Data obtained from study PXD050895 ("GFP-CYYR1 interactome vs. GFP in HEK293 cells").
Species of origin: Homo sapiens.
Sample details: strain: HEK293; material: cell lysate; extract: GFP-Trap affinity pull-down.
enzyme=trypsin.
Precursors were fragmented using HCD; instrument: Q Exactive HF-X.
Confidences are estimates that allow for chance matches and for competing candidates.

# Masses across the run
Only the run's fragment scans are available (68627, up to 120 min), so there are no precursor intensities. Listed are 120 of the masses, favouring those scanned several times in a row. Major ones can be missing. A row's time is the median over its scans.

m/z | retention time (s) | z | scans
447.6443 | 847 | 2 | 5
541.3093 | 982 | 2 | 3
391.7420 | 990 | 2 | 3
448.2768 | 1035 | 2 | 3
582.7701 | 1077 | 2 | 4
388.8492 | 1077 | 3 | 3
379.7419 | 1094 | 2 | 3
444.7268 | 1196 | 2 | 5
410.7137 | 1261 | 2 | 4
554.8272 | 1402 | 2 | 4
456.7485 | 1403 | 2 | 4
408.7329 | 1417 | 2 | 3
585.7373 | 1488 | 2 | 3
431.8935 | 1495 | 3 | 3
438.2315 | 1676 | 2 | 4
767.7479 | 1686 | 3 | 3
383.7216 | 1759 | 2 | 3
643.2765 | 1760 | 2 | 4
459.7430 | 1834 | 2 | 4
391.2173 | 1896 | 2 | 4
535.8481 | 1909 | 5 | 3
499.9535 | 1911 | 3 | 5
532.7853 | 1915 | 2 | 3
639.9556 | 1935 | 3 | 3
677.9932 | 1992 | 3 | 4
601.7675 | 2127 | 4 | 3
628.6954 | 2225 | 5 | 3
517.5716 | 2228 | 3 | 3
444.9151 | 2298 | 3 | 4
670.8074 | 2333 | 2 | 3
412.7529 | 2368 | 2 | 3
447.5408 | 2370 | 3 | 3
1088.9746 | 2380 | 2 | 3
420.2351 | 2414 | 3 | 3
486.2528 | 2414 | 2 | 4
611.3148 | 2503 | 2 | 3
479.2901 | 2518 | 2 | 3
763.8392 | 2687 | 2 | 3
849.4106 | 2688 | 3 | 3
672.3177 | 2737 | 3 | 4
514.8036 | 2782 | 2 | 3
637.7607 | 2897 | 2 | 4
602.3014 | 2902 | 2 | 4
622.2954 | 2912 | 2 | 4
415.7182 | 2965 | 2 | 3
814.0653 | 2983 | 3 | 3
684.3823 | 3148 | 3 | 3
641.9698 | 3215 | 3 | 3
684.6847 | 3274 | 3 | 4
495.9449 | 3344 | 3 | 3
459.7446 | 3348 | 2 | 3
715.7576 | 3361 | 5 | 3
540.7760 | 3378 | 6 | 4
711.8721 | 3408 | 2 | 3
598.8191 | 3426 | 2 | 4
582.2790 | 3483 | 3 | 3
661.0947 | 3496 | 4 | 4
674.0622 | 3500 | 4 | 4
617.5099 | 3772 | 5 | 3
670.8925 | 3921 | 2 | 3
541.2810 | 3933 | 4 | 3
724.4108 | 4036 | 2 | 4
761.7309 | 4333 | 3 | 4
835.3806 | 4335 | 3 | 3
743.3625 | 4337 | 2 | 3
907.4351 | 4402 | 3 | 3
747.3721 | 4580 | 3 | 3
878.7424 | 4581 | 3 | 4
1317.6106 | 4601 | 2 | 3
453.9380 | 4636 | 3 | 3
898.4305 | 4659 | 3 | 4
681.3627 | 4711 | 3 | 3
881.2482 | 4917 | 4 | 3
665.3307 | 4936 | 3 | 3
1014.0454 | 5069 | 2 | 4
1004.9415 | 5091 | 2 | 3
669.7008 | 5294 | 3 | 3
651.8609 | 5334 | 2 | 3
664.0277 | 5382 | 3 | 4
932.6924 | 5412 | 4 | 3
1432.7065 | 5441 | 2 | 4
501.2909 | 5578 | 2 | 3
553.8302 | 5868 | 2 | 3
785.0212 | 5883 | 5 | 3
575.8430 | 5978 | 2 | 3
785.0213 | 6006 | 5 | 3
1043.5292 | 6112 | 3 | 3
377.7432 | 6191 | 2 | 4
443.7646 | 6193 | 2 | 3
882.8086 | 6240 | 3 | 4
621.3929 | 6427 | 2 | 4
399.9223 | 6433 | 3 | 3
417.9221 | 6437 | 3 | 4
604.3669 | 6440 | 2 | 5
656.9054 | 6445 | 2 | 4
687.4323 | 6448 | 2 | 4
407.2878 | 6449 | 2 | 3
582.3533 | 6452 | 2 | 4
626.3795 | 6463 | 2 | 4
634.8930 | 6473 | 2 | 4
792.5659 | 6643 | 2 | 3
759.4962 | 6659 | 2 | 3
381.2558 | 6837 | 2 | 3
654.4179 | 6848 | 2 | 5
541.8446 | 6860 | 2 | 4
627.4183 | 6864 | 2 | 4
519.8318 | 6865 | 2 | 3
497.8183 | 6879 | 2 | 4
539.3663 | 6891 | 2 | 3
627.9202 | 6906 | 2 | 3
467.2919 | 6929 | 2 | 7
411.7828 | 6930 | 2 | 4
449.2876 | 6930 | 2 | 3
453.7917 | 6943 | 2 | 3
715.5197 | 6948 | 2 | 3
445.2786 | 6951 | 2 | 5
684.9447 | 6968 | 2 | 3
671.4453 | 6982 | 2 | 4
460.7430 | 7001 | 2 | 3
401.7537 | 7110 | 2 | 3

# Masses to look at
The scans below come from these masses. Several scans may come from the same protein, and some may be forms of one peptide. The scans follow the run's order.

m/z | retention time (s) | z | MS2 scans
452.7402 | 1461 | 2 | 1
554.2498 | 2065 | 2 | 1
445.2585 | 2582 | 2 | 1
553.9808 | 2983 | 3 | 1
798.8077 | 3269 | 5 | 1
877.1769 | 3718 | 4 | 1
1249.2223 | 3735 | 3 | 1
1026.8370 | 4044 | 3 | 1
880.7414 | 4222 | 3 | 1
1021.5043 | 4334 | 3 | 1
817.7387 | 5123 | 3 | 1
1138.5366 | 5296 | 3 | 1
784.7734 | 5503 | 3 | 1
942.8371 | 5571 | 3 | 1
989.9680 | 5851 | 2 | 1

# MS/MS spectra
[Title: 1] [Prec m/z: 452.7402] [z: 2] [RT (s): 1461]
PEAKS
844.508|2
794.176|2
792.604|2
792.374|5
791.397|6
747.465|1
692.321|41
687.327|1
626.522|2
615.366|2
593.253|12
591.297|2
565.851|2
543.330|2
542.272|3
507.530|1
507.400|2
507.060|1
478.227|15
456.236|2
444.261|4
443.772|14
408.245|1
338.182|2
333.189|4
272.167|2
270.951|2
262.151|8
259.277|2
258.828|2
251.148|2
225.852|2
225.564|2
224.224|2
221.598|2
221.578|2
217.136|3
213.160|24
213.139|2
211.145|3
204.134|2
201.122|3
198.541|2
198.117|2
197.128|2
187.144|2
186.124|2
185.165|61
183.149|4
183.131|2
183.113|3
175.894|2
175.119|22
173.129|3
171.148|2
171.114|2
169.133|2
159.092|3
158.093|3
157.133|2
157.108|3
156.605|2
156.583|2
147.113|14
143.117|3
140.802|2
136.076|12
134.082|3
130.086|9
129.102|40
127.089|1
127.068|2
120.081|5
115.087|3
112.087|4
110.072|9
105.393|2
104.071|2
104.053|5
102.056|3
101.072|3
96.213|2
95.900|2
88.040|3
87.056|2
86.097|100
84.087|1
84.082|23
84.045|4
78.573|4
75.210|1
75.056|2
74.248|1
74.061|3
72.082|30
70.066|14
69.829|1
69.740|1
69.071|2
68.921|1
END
Marked peaks: y1 at 175.12; y2 at 262.15; y4 at 478.23; y5 at 593.25; y6 at 692.32; y7 at 791.40; b2 at 213.16; y1-H2O at 157.11; y1-NH3 at 158.09; a2 at 185.17; imm. V at 72.08; imm. E-H2O at 84.05; imm. L/I at 86.10; imm. D at 88.04; imm. E at 102.06; imm. R-NH3 at 112.09
Match: IVVDSESR
Match probability: 99%
Source protein: RNA-binding protein 26 (RBM26, Q5T8P6)

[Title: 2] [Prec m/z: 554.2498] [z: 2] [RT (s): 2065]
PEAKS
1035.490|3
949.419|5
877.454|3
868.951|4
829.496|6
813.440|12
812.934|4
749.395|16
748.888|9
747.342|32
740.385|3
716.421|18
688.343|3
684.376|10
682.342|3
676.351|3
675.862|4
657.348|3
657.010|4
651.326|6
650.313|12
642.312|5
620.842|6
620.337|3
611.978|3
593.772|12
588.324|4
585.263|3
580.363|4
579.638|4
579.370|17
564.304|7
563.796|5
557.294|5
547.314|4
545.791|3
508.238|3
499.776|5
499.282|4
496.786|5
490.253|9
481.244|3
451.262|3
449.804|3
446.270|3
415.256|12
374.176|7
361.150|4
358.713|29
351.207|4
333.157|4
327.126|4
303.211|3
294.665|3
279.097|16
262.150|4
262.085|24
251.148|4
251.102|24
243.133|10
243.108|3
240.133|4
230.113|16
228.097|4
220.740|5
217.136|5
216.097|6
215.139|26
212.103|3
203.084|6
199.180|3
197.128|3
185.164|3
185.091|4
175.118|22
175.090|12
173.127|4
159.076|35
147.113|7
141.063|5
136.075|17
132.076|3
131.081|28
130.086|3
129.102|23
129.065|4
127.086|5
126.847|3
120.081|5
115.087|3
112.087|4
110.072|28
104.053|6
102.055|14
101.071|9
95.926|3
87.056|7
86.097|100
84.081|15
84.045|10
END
Marked peaks: y1 at 175.12; y6 at 747.34; y6 2+ at 374.18; y8 at 949.42; b2 at 159.08; b3 at 262.09; b4 at 361.15; b2-H2O at 141.06; a2 at 131.08; a4 at 333.16; imm. E-H2O at 84.05; imm. N at 87.06; imm. E at 102.06; imm. M at 104.05; imm. R-NH3 at 112.09
Match: SACVPNMTER
Match probability: 90%
Source protein: Isoform 3 of Retrotransposon-derived protein PEG10 (PEG10, Q86TG7-3) (or a close relative)

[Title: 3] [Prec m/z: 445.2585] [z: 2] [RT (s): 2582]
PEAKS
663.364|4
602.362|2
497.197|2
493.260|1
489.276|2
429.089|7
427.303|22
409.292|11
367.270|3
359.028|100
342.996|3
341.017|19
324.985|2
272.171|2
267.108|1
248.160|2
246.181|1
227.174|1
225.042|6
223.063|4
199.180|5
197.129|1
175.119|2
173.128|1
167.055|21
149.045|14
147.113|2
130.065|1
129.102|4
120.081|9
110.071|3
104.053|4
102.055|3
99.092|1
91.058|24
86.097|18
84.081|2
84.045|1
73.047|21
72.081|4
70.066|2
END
Marked peaks: y1 at 175.12; y4 at 489.28; y5 at 602.36; imm. L/I at 86.10
Match: SSLINSLR
Match probability: 90%
Source protein: Mitochondrial ribosome-associated GTPase 1 (MTG1, Q9BT17)

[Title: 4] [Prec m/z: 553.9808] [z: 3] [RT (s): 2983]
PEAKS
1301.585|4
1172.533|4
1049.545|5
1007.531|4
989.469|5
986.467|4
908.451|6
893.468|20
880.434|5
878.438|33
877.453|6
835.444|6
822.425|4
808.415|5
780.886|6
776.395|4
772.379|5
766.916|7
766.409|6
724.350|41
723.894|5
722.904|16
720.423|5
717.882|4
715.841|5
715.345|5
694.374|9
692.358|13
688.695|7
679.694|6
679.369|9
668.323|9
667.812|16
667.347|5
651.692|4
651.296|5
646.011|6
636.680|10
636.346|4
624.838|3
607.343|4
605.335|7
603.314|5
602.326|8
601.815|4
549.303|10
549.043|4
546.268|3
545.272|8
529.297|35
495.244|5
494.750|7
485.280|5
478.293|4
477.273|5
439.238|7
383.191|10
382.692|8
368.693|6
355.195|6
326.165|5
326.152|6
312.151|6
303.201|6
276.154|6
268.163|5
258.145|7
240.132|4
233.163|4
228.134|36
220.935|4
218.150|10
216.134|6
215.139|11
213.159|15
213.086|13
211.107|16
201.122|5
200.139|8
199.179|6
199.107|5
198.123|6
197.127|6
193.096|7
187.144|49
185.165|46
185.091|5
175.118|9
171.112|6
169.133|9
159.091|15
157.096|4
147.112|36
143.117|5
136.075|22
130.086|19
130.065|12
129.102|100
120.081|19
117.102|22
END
Marked peaks: y1 at 147.11; y2 at 218.15; y4 at 478.29; y5 at 607.34; y6 at 720.42; y7 at 835.44; y9 at 1049.55; y11 2+ at 624.84; y13 2+ at 722.90; y14 2+ at 766.41; b2 at 216.13; b3 2+ at 157.10; y1-H2O at 129.10; y1-NH3 at 130.09; y2-H2O at 200.14; y2-NH3 at 201.12; b2-H2O at 198.12; b2-NH3 at 199.11; b7-NH3 2+ at 355.20; imm. F at 120.08; y14 2+ iso1 at 766.92
Match: KSPVAKDVDLEFLAK
Match probability: 99%
Source protein: Transitional endoplasmic reticulum ATPase (VCP, P55072)

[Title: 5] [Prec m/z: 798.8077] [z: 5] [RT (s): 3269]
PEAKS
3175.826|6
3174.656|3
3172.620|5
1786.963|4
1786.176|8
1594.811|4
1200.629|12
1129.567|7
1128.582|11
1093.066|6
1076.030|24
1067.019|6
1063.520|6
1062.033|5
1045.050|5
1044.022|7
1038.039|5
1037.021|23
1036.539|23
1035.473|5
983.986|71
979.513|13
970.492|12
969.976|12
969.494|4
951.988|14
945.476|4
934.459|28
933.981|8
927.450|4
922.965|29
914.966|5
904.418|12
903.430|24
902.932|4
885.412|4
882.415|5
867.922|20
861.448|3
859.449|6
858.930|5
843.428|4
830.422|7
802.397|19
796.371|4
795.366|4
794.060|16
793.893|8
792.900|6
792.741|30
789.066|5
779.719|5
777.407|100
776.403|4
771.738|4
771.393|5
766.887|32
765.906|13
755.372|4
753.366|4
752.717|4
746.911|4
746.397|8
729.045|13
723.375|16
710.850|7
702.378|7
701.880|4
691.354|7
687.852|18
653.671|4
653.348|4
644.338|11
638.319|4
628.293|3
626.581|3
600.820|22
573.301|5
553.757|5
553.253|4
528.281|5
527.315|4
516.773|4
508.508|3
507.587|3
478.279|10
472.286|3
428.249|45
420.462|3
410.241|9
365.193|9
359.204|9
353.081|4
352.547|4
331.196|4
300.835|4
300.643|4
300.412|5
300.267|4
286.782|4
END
Marked peaks: y3 at 359.20; y4 at 472.29; y13 at 1200.63; y13 2+ at 600.82; y14 2+ at 644.34; y15 2+ at 687.85; y16 2+ at 723.38; y17 2+ at 766.89; y18 2+ at 802.40; y19 2+ at 867.92; y20 2+ at 903.43; b3 at 365.19; b4 at 478.28; b9 2+ at 516.77; b12 2+ at 701.88; b13 2+ at 765.91; b14 2+ at 830.42; b15 2+ at 858.93; b16 2+ at 922.97; b17 2+ at 979.51; b17 3+ at 653.35; b18 2+ at 1036.54; b18 3+ at 691.35; b19 2+ at 1093.07; b19 3+ at 729.05; b20 2+ at 1128.58; b20 3+ at 752.72; y18-NH3 2+ at 793.89; b17-H2O 2+ at 970.49
Match: INHLPAETRQEIQEGQINIAMASASSPASSGGSGKLPSR
Match probability: 99%
Source protein: BRCA1-associated protein (BRAP, Q7Z569)

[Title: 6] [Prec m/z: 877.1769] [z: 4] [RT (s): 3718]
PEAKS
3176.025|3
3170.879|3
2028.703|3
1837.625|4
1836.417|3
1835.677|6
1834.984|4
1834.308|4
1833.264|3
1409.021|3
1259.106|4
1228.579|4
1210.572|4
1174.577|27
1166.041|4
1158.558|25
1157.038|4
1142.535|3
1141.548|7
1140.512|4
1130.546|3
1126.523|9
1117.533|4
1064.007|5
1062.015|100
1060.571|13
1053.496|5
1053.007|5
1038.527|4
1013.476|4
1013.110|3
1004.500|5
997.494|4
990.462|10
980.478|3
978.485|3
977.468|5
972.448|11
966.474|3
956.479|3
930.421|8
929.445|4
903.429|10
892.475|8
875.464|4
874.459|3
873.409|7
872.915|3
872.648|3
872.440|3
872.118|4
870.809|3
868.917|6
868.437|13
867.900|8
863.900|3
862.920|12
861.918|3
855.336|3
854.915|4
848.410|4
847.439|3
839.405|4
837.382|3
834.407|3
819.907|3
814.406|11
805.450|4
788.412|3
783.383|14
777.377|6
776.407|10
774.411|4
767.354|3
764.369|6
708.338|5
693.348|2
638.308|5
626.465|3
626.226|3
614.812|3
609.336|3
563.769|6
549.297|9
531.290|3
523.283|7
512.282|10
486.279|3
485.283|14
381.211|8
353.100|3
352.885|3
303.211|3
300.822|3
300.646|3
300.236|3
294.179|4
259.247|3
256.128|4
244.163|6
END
Marked peaks: y2 at 294.18; y3 at 381.21; y5 at 523.28; y6 at 638.31; y7 at 767.35; y8 at 930.42; y10 at 1126.52; y10 2+ at 563.77; y18 2+ at 1013.48; y19 2+ at 1062.02; y19 3+ at 708.34; y21 2+ at 1174.58; y21 3+ at 783.38; y23 3+ at 839.41; y24 3+ at 868.44; b8 at 903.43; b9 at 990.46; b11 at 1158.56; y18-H2O 2+ at 1004.50; y19-H2O 2+ at 1053.01; y19-NH3 2+ at 1053.50; y20-NH3 2+ at 1117.53; y21-NH3 2+ at 1166.04; b5-H3PO4 at 512.28; b6-H3PO4 at 609.34; b8-H3PO4 at 805.45; b9-H3PO4 at 892.48; b9-H2O at 972.45; b11-H3PO4 at 1060.57; b11-NH3 at 1141.55; prec-NH3 4+ at 872.92; SPA internal at 256.13; PPVSPA internal at 549.30
Match: AKTQT[Phospho]PPVSPAPQPTEERLPSSPVYEDAASFK
Match probability: 75%
Other contenders: AKT[Phospho]QTPPVSPAPQPTEERLPSSPVYEDAASFK (confidence 10%)
These differ only in where the modification sits.
Source protein: Src substrate cortactin (CTTN, Q14247)

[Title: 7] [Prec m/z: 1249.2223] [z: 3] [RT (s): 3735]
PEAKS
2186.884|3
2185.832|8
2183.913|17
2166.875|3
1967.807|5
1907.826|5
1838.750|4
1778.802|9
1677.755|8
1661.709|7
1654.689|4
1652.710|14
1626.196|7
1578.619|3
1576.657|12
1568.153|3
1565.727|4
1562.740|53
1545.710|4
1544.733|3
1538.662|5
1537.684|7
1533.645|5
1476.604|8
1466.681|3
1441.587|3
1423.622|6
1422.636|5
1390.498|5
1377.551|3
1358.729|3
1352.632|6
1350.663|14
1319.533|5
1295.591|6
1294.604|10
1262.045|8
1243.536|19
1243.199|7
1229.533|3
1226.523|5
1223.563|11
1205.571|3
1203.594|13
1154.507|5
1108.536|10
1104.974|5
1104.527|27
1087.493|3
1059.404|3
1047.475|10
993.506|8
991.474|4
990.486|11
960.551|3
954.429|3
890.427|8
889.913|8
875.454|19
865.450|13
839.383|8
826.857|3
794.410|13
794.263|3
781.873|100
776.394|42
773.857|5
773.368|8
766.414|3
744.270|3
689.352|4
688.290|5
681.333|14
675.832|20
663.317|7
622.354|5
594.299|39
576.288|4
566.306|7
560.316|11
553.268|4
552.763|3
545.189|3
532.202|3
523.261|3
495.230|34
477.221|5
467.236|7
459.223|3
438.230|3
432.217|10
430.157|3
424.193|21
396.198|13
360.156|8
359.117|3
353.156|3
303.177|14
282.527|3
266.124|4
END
Marked peaks: y2 at 303.18; y3 at 432.22; y4 at 560.32; y5 at 689.35; y6 at 776.39; y7 at 875.45; y7 2+ at 438.23; y8 at 990.49; y9 at 1104.53; y9 2+ at 552.76; y10 at 1203.59; y11 at 1350.66; y11 2+ at 675.83; y13 at 1562.74; y13 2+ at 781.87; y14 at 1677.76; y14 2+ at 839.38; y15 at 1778.80; y15 2+ at 889.91; y16 at 1907.83; y16 2+ at 954.43; y17 2+ at 1047.48; y18 2+ at 1104.97; y21 2+ at 1226.52; y22 2+ at 1262.05; y26 2+ at 1476.60; y28 2+ at 1576.66; y29 2+ at 1626.20; y30 2+ at 1661.71; b5 at 424.19; b6 at 495.23; b7 at 594.30; b8 at 681.33; b9 at 794.41; b10 at 865.45; b11 at 993.51; b12 at 1108.54; b13 at 1223.56; b14 at 1294.60; b16 at 1422.64; b17 at 1537.68; b18 at 1652.71; b18 2+ at 826.86; b20 at 1967.81; b22 at 2183.91; y9-NH3 at 1087.49; y13-H2O at 1544.73; y13-NH3 at 1545.71; y13-NH3 2+ at 773.37; y28-NH3 2+ at 1568.15; b6-H2O at 477.22; b7-H2O at 576.29; b8-H2O at 663.32; b13-H2O at 1205.57; b22-NH3 at 2166.88; a5 at 396.20; a6 at 467.24; a7 at 566.31; a9 at 766.41; prec-H2O 3+ at 1243.20; prec-NH3 3+ at 1243.54; AGH internal at 266.12; SAGH internal at 353.16; QDD internal at 359.12; PDF internal at 360.16; AQDD internal at 430.16; PDFV internal at 459.22; DWET internal at 532.20; PDFVND internal at 688.29; y9 2+ iso1 at 553.27
Match: ASAGHAVSIAQDDAGADDWETDPDFVNDVSEKEQR
Match probability: 99%
Source protein: Src substrate cortactin (CTTN, Q14247)

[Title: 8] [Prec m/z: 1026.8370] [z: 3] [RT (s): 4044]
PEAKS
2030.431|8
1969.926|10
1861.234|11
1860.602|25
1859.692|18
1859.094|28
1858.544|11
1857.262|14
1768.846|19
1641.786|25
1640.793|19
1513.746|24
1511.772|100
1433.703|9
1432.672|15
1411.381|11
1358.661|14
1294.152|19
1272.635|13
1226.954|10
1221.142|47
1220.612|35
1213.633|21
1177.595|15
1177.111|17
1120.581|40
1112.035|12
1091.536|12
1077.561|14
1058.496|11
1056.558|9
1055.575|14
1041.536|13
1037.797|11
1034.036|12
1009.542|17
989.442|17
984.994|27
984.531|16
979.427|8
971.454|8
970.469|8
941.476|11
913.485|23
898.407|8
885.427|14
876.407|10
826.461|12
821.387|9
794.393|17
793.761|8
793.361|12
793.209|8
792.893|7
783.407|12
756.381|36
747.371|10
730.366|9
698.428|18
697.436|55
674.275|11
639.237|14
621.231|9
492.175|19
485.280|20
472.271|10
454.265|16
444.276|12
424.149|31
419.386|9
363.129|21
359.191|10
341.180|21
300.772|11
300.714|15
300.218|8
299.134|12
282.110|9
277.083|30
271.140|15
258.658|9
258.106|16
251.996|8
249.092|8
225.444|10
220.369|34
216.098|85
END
Marked peaks: y4 at 444.28; y6 at 697.44; y7 at 826.46; y8 at 913.49; y9 at 984.53; y10 at 1055.58; y12 at 1213.63; y15 at 1511.77; y15 2+ at 756.38; y16 at 1640.79; y17 at 1768.85; y18 2+ at 941.48; y19 2+ at 984.99; y20 2+ at 1041.54; y22 2+ at 1120.58; y23 2+ at 1177.11; y24 2+ at 1220.61; y25 2+ at 1294.15; y26 2+ at 1358.66; b2 at 216.10; b3 at 363.13; b4 at 492.18; b5 at 639.24; y15-H2O 2+ at 747.37; y17-NH3 2+ at 876.41; y22-NH3 2+ at 1112.04; b3-CH4SO at 299.13; b5-H2O at 621.23; b9-H2O at 979.43; SISA internal at 359.19; M[Oxidation]EF internal at 424.15; y16 iso1 at 1641.79
Match: SQM[Oxidation]EFSISALSIQEPSNGTAASEPRPLSK
Match probability: 99%
Source protein: Uncharacterized protein C1orf198 (C1orf198, Q9H425)

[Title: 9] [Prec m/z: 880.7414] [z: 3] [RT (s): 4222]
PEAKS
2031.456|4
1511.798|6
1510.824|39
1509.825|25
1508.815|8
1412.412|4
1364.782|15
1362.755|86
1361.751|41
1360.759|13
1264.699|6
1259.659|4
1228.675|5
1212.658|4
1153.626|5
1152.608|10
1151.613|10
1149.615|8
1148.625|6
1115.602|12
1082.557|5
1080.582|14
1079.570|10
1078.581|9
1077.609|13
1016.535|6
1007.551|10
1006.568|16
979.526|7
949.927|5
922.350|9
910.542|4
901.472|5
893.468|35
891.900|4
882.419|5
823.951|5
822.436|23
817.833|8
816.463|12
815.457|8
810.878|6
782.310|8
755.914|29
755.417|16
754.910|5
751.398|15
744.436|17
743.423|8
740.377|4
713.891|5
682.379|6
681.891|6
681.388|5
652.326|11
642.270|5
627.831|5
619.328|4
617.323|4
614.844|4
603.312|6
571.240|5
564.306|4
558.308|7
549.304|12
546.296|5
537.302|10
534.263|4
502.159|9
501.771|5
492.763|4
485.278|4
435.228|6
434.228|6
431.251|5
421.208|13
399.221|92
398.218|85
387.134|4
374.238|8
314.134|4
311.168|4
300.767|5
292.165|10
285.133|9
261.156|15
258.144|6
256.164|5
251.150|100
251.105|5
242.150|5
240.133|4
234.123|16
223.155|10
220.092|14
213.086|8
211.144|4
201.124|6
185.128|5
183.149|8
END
Marked peaks: -
Match: no reliable match

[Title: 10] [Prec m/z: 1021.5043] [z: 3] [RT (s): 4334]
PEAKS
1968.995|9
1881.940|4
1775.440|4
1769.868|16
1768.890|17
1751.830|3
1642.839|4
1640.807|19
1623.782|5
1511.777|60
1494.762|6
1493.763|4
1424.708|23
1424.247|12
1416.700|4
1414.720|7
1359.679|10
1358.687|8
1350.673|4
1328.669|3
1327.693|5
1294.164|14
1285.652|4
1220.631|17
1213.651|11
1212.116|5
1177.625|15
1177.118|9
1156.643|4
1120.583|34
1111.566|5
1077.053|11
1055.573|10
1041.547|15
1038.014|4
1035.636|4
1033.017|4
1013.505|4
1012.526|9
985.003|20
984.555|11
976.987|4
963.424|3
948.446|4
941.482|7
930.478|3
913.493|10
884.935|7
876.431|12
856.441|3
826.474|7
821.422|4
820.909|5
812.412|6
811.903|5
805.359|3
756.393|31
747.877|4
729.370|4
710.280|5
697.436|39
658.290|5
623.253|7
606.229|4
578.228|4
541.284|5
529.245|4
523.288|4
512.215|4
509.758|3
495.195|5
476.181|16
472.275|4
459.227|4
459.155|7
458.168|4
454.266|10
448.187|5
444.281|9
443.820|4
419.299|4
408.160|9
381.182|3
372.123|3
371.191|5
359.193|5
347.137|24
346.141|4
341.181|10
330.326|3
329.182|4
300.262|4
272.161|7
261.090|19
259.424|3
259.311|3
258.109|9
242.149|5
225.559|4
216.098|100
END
Compared with scan 8, this peptide measures about 16.00 Da lighter. Recurring here: scan 8's y18 2+, y19 2+, y20 2+, y22 2+, y23 2+, y24 2+, y25 2+ and y26 2+. Shifted by that mass: that scan's b3 to 347.14, b4 to 476.18, b5 to 623.25.
Marked peaks: y4 at 444.28; y6 at 697.44; y7 at 826.47; y8 at 913.49; y9 at 984.56; y10 at 1055.57; y11 at 1156.64; y12 at 1213.65; y13 at 1327.69; y14 at 1414.72; y15 at 1511.78; y15 2+ at 756.39; y16 at 1640.81; y16 2+ at 820.91; y17 at 1768.89; y17 2+ at 884.94; y18 at 1881.94; y18 2+ at 941.48; y19 at 1969.00; y19 2+ at 985.00; y20 2+ at 1041.55; y21 2+ at 1077.05; y22 2+ at 1120.58; y23 2+ at 1177.12; y24 2+ at 1220.63; y25 2+ at 1294.16; y26 2+ at 1358.69; b2 at 216.10; b3 at 347.14; b4 at 476.18; b5 at 623.25; b6 at 710.28; y15-H2O at 1493.76; y15-NH3 at 1494.76; y15-NH3 2+ at 747.88; y16-NH3 at 1623.78; y16-H2O 2+ at 811.90; y16-NH3 2+ at 812.41; y17-NH3 at 1751.83; y17-NH3 2+ at 876.43; y20-NH3 2+ at 1033.02; y22-H2O 2+ at 1111.57; y24-NH3 2+ at 1212.12; y25-NH3 2+ at 1285.65; b4-H2O at 458.17; b4-NH3 at 459.16; b5-NH3 at 606.23; b7-H2O at 805.36; b9-H2O at 963.42; a4 at 448.19; IQ internal at 242.15; QE internal at 258.11; ME internal at 261.09; ISA internal at 272.16; SIQ internal at 329.18; SISA internal at 359.19; IQE internal at 371.19; MEF internal at 408.16; y23 2+ iso1 at 1177.63
Match: SQMEFSISALSIQEPSNGTAASEPRPLSK
Match probability: 99%
Source protein: Uncharacterized protein C1orf198 (C1orf198, Q9H425)

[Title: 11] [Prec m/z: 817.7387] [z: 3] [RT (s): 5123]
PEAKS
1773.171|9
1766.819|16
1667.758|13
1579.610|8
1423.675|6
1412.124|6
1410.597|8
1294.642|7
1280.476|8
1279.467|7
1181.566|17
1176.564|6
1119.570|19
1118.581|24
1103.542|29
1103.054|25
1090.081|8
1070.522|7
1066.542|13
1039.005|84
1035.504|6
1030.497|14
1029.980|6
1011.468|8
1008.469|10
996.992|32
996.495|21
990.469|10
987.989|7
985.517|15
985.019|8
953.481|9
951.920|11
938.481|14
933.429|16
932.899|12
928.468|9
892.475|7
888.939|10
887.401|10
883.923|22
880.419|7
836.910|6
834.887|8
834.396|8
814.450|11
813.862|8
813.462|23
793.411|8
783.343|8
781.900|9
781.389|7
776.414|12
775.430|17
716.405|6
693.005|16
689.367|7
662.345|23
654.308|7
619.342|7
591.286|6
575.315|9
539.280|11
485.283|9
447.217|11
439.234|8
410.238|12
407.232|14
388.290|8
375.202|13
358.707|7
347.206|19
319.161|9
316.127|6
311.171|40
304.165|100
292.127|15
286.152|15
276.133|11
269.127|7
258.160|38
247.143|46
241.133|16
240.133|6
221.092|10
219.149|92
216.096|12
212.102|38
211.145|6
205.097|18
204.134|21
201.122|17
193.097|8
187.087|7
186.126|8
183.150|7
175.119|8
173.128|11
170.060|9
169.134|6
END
Marked peaks: y2 at 204.13; y3 at 319.16; y4 at 447.22; y5 at 575.32; y6 at 662.35; y7 at 775.43; y8 at 938.48; y9 at 1066.54; y10 at 1181.57; y10 2+ at 591.29; y11 at 1294.64; y14 at 1667.76; y14 2+ at 834.40; y15 at 1766.82; y15 2+ at 883.92; y17 2+ at 990.47; y18 2+ at 1039.01; y20 2+ at 1103.05; y21 2+ at 1176.56; b2 at 247.14; b3 at 304.17; b4 at 375.20; y18-NH3 2+ at 1030.50; b3-H2O at 286.15; b10-NH3 at 1011.47; a2 at 219.15; a4 at 347.21; LS-CO internal at 173.13; LS internal at 201.12; FG internal at 205.10; PN internal at 212.10; FGA internal at 276.13; QY internal at 292.13; PNV internal at 311.17; PNVV internal at 410.24; PNVVE internal at 539.28; PNVVED internal at 654.31
Match: VFGAPNVVEDEIDQYLSKQDGK
Match probability: 99%
Source protein: Nuclear protein localization protein 4 homolog (NPLOC4, Q8TAT6)

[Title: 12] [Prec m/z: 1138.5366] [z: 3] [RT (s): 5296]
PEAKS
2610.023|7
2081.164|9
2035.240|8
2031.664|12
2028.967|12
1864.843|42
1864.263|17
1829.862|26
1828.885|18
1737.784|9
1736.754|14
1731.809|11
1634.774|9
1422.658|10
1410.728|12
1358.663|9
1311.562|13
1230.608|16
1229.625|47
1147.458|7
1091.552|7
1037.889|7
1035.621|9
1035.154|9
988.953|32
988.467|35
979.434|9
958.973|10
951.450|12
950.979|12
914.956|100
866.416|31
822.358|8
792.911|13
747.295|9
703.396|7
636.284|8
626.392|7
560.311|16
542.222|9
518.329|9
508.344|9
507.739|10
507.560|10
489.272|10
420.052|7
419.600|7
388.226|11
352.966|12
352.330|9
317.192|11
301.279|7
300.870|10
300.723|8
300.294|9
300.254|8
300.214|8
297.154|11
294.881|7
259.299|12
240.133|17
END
Marked peaks: y6 at 636.28; y7 at 822.36; y12 at 1311.56; y15 at 1634.77; y16 at 1731.81; y16 2+ at 866.42; y17 at 1828.89; QPA internal at 297.15; PPPIL internal at 518.33
Match: GQPASDTDGLDSVEAAAPPPILSSSVEWSTSGER
Match probability: 60%
Source protein: eIF-2-alpha kinase GCN2 (EIF2AK4, Q9P2K8), if the peptide is right

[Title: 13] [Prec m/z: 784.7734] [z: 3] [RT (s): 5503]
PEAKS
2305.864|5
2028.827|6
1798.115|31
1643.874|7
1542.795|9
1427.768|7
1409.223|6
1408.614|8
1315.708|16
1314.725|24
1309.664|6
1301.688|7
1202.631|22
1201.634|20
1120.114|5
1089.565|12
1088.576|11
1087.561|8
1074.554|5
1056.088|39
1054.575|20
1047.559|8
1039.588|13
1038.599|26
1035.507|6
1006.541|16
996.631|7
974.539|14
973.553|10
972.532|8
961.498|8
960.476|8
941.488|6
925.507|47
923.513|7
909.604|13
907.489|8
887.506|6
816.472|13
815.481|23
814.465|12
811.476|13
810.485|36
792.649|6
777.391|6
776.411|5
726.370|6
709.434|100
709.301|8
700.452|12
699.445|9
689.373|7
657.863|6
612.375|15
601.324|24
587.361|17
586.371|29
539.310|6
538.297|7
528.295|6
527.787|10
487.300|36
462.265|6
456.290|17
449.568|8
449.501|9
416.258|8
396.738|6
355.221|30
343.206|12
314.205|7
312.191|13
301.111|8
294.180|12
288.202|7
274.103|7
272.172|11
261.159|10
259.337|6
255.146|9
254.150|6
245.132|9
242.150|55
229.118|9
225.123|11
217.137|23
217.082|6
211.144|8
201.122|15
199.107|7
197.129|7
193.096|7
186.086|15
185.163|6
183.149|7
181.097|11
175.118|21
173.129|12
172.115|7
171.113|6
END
Marked peaks: y1 at 175.12; y2 at 272.17; y3 at 343.21; y4 at 456.29; y6 at 612.38; y7 at 709.43; y7 2+ at 355.22; y8 at 810.49; y9 at 925.51; y10 at 1038.60; y18 2+ at 1006.54; y19 2+ at 1056.09; y20 2+ at 1120.11; b2 at 242.15; b8 at 923.51; b8 2+ at 462.27; b9 at 1054.58; b9 2+ at 527.79; b10 at 1201.63; b10 2+ at 601.32; b11 at 1314.73; b11 2+ at 657.86; b14 at 1643.87; y2-NH3 at 255.15; y8-H2O 2+ at 396.74; y9-H2O at 907.49; y15-H2O 2+ at 811.48; y19-NH3 2+ at 1047.56; b2-NH3 at 225.12; TP-CO internal at 171.11; TP-H2O internal at 181.10; PL-CO internal at 183.15; TP internal at 199.11; LD-CO internal at 201.12; PL internal at 211.14; SE internal at 217.08; LM-CO internal at 217.14; LD internal at 229.12; LM internal at 245.13; PGV internal at 254.15; FL internal at 261.16; b10 iso1 at 1202.63
Match: IQVSERPLMFLLDTPGVLAPR
Match probability: 99%
Source protein: Mitochondrial ribosome-associated GTPase 1 (MTG1, Q9BT17)

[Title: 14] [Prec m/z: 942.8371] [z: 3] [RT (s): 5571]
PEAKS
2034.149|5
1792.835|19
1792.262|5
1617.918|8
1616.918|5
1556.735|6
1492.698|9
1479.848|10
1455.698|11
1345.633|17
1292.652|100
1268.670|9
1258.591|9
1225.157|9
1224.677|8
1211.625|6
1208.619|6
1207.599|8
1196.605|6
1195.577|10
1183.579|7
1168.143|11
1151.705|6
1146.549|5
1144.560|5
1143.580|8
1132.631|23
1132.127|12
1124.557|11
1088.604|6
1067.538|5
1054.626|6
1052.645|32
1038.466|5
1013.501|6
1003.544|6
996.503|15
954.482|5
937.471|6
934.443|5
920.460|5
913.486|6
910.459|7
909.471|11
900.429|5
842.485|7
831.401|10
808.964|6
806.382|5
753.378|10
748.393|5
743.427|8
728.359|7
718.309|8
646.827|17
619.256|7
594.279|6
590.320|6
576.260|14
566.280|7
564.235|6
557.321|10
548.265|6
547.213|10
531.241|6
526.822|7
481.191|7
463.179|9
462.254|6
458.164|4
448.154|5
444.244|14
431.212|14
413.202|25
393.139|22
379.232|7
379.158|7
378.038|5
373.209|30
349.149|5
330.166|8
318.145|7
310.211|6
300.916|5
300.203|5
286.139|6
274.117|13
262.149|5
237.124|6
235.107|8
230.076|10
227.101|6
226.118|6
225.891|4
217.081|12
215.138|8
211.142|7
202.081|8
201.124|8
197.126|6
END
Marked peaks: y3 at 373.21; y4 at 444.24; y5 at 557.32; y7 at 743.43; y8 at 842.49; y10 at 1052.65; y10 2+ at 526.82; y11 at 1151.71; y15 at 1479.85; y16 at 1616.92; y16 2+ at 808.96; y19 2+ at 1003.54; y21 2+ at 1088.60; y22 2+ at 1132.13; y24 2+ at 1224.68; b4 at 379.16; b6 at 564.24; b3-H2O at 274.12; b6-NH3 at 547.21; y22 2+ iso1 at 1132.63; y16 iso1 at 1617.92
Match: GSFSNASGLFEIHGATVVPIVSVLAPEK
Match probability: 90%
Source protein: eIF-2-alpha kinase GCN2 (EIF2AK4, Q9P2K8)
Likely co-fragmented peptide: TDITYPAGFMDVISIDK, charge 2, m/z 943.47; its peaks: b2 at 217.08; b4 at 431.21; y4 at 462.25; y9 at 1067.54; y10 at 1124.56; y13 at 1455.70

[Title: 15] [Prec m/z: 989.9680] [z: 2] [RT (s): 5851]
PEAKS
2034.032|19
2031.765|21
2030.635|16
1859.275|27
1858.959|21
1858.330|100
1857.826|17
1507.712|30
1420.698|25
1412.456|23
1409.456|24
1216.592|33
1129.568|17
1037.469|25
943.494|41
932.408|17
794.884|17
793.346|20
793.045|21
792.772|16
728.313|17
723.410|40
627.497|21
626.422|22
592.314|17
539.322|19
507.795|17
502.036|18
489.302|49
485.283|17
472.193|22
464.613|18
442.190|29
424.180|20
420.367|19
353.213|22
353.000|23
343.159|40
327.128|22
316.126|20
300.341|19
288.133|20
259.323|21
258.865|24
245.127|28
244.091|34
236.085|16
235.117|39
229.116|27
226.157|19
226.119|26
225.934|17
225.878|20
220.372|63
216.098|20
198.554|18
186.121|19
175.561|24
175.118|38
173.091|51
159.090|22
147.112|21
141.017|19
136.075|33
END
Marked peaks: y4 at 489.30; y6 at 723.41; y8 at 943.49; y9 at 1129.57; y10 at 1216.59; y12 at 1420.70; y13 at 1507.71; b2 at 229.12; b3 at 343.16; b4 at 472.19; PHPFL internal at 592.31; imm. Y at 136.08; imm. W at 159.09
Match: IDNESGFSWGYPHPFLI
Match probability: 99%
Source protein: Isoform PML-4 of Protein PML (PML, P29590-5)

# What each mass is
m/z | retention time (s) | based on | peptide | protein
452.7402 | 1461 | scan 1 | IVVDSESR | RBM26
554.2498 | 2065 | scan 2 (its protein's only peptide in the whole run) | SACVPNMTER | PEG10 (or a close relative) (rests on one peptide)
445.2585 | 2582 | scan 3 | SSLINSLR | MTG1
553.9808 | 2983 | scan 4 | KSPVAKDVDLEFLAK | VCP
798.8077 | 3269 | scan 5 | INHLPAETRQEIQEGQINIAMASASSPASSGGSGKLPSR | BRAP
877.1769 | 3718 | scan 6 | AKTQT[Phospho]PPVSPAPQPTEERLPSSPVYEDAASFK (site uncertain) | CTTN
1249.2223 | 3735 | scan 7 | ASAGHAVSIAQDDAGADDWETDPDFVNDVSEKEQR | CTTN
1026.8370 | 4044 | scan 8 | SQM[Oxidation]EFSISALSIQEPSNGTAASEPRPLSK | C1orf198
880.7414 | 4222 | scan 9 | not assigned | -
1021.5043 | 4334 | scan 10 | SQMEFSISALSIQEPSNGTAASEPRPLSK | C1orf198
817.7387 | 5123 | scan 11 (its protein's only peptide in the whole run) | VFGAPNVVEDEIDQYLSKQDGK | NPLOC4 (rests on one peptide)
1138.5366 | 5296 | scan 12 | GQPASDTDGLDSVEAAAPPPILSSSVEWSTSGER (uncertain) | EIF2AK4, if the peptide is right
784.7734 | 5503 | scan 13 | IQVSERPLMFLLDTPGVLAPR | MTG1
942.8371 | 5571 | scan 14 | GSFSNASGLFEIHGATVVPIVSVLAPEK | EIF2AK4
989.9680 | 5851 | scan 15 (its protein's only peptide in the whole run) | IDNESGFSWGYPHPFLI | PML (rests on one peptide)

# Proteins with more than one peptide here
- Scans 3 and 13: 2 peptides of Mitochondrial ribosome-associated GTPase 1 (MTG1, Q9BT17). These scans cover residues 157-164 and 190-210 of its 334 residues.
- Scans 6 and 7: 2 peptides of Src substrate cortactin (CTTN, Q14247). These scans cover residues 4-38 and 397-428 of its 550 residues.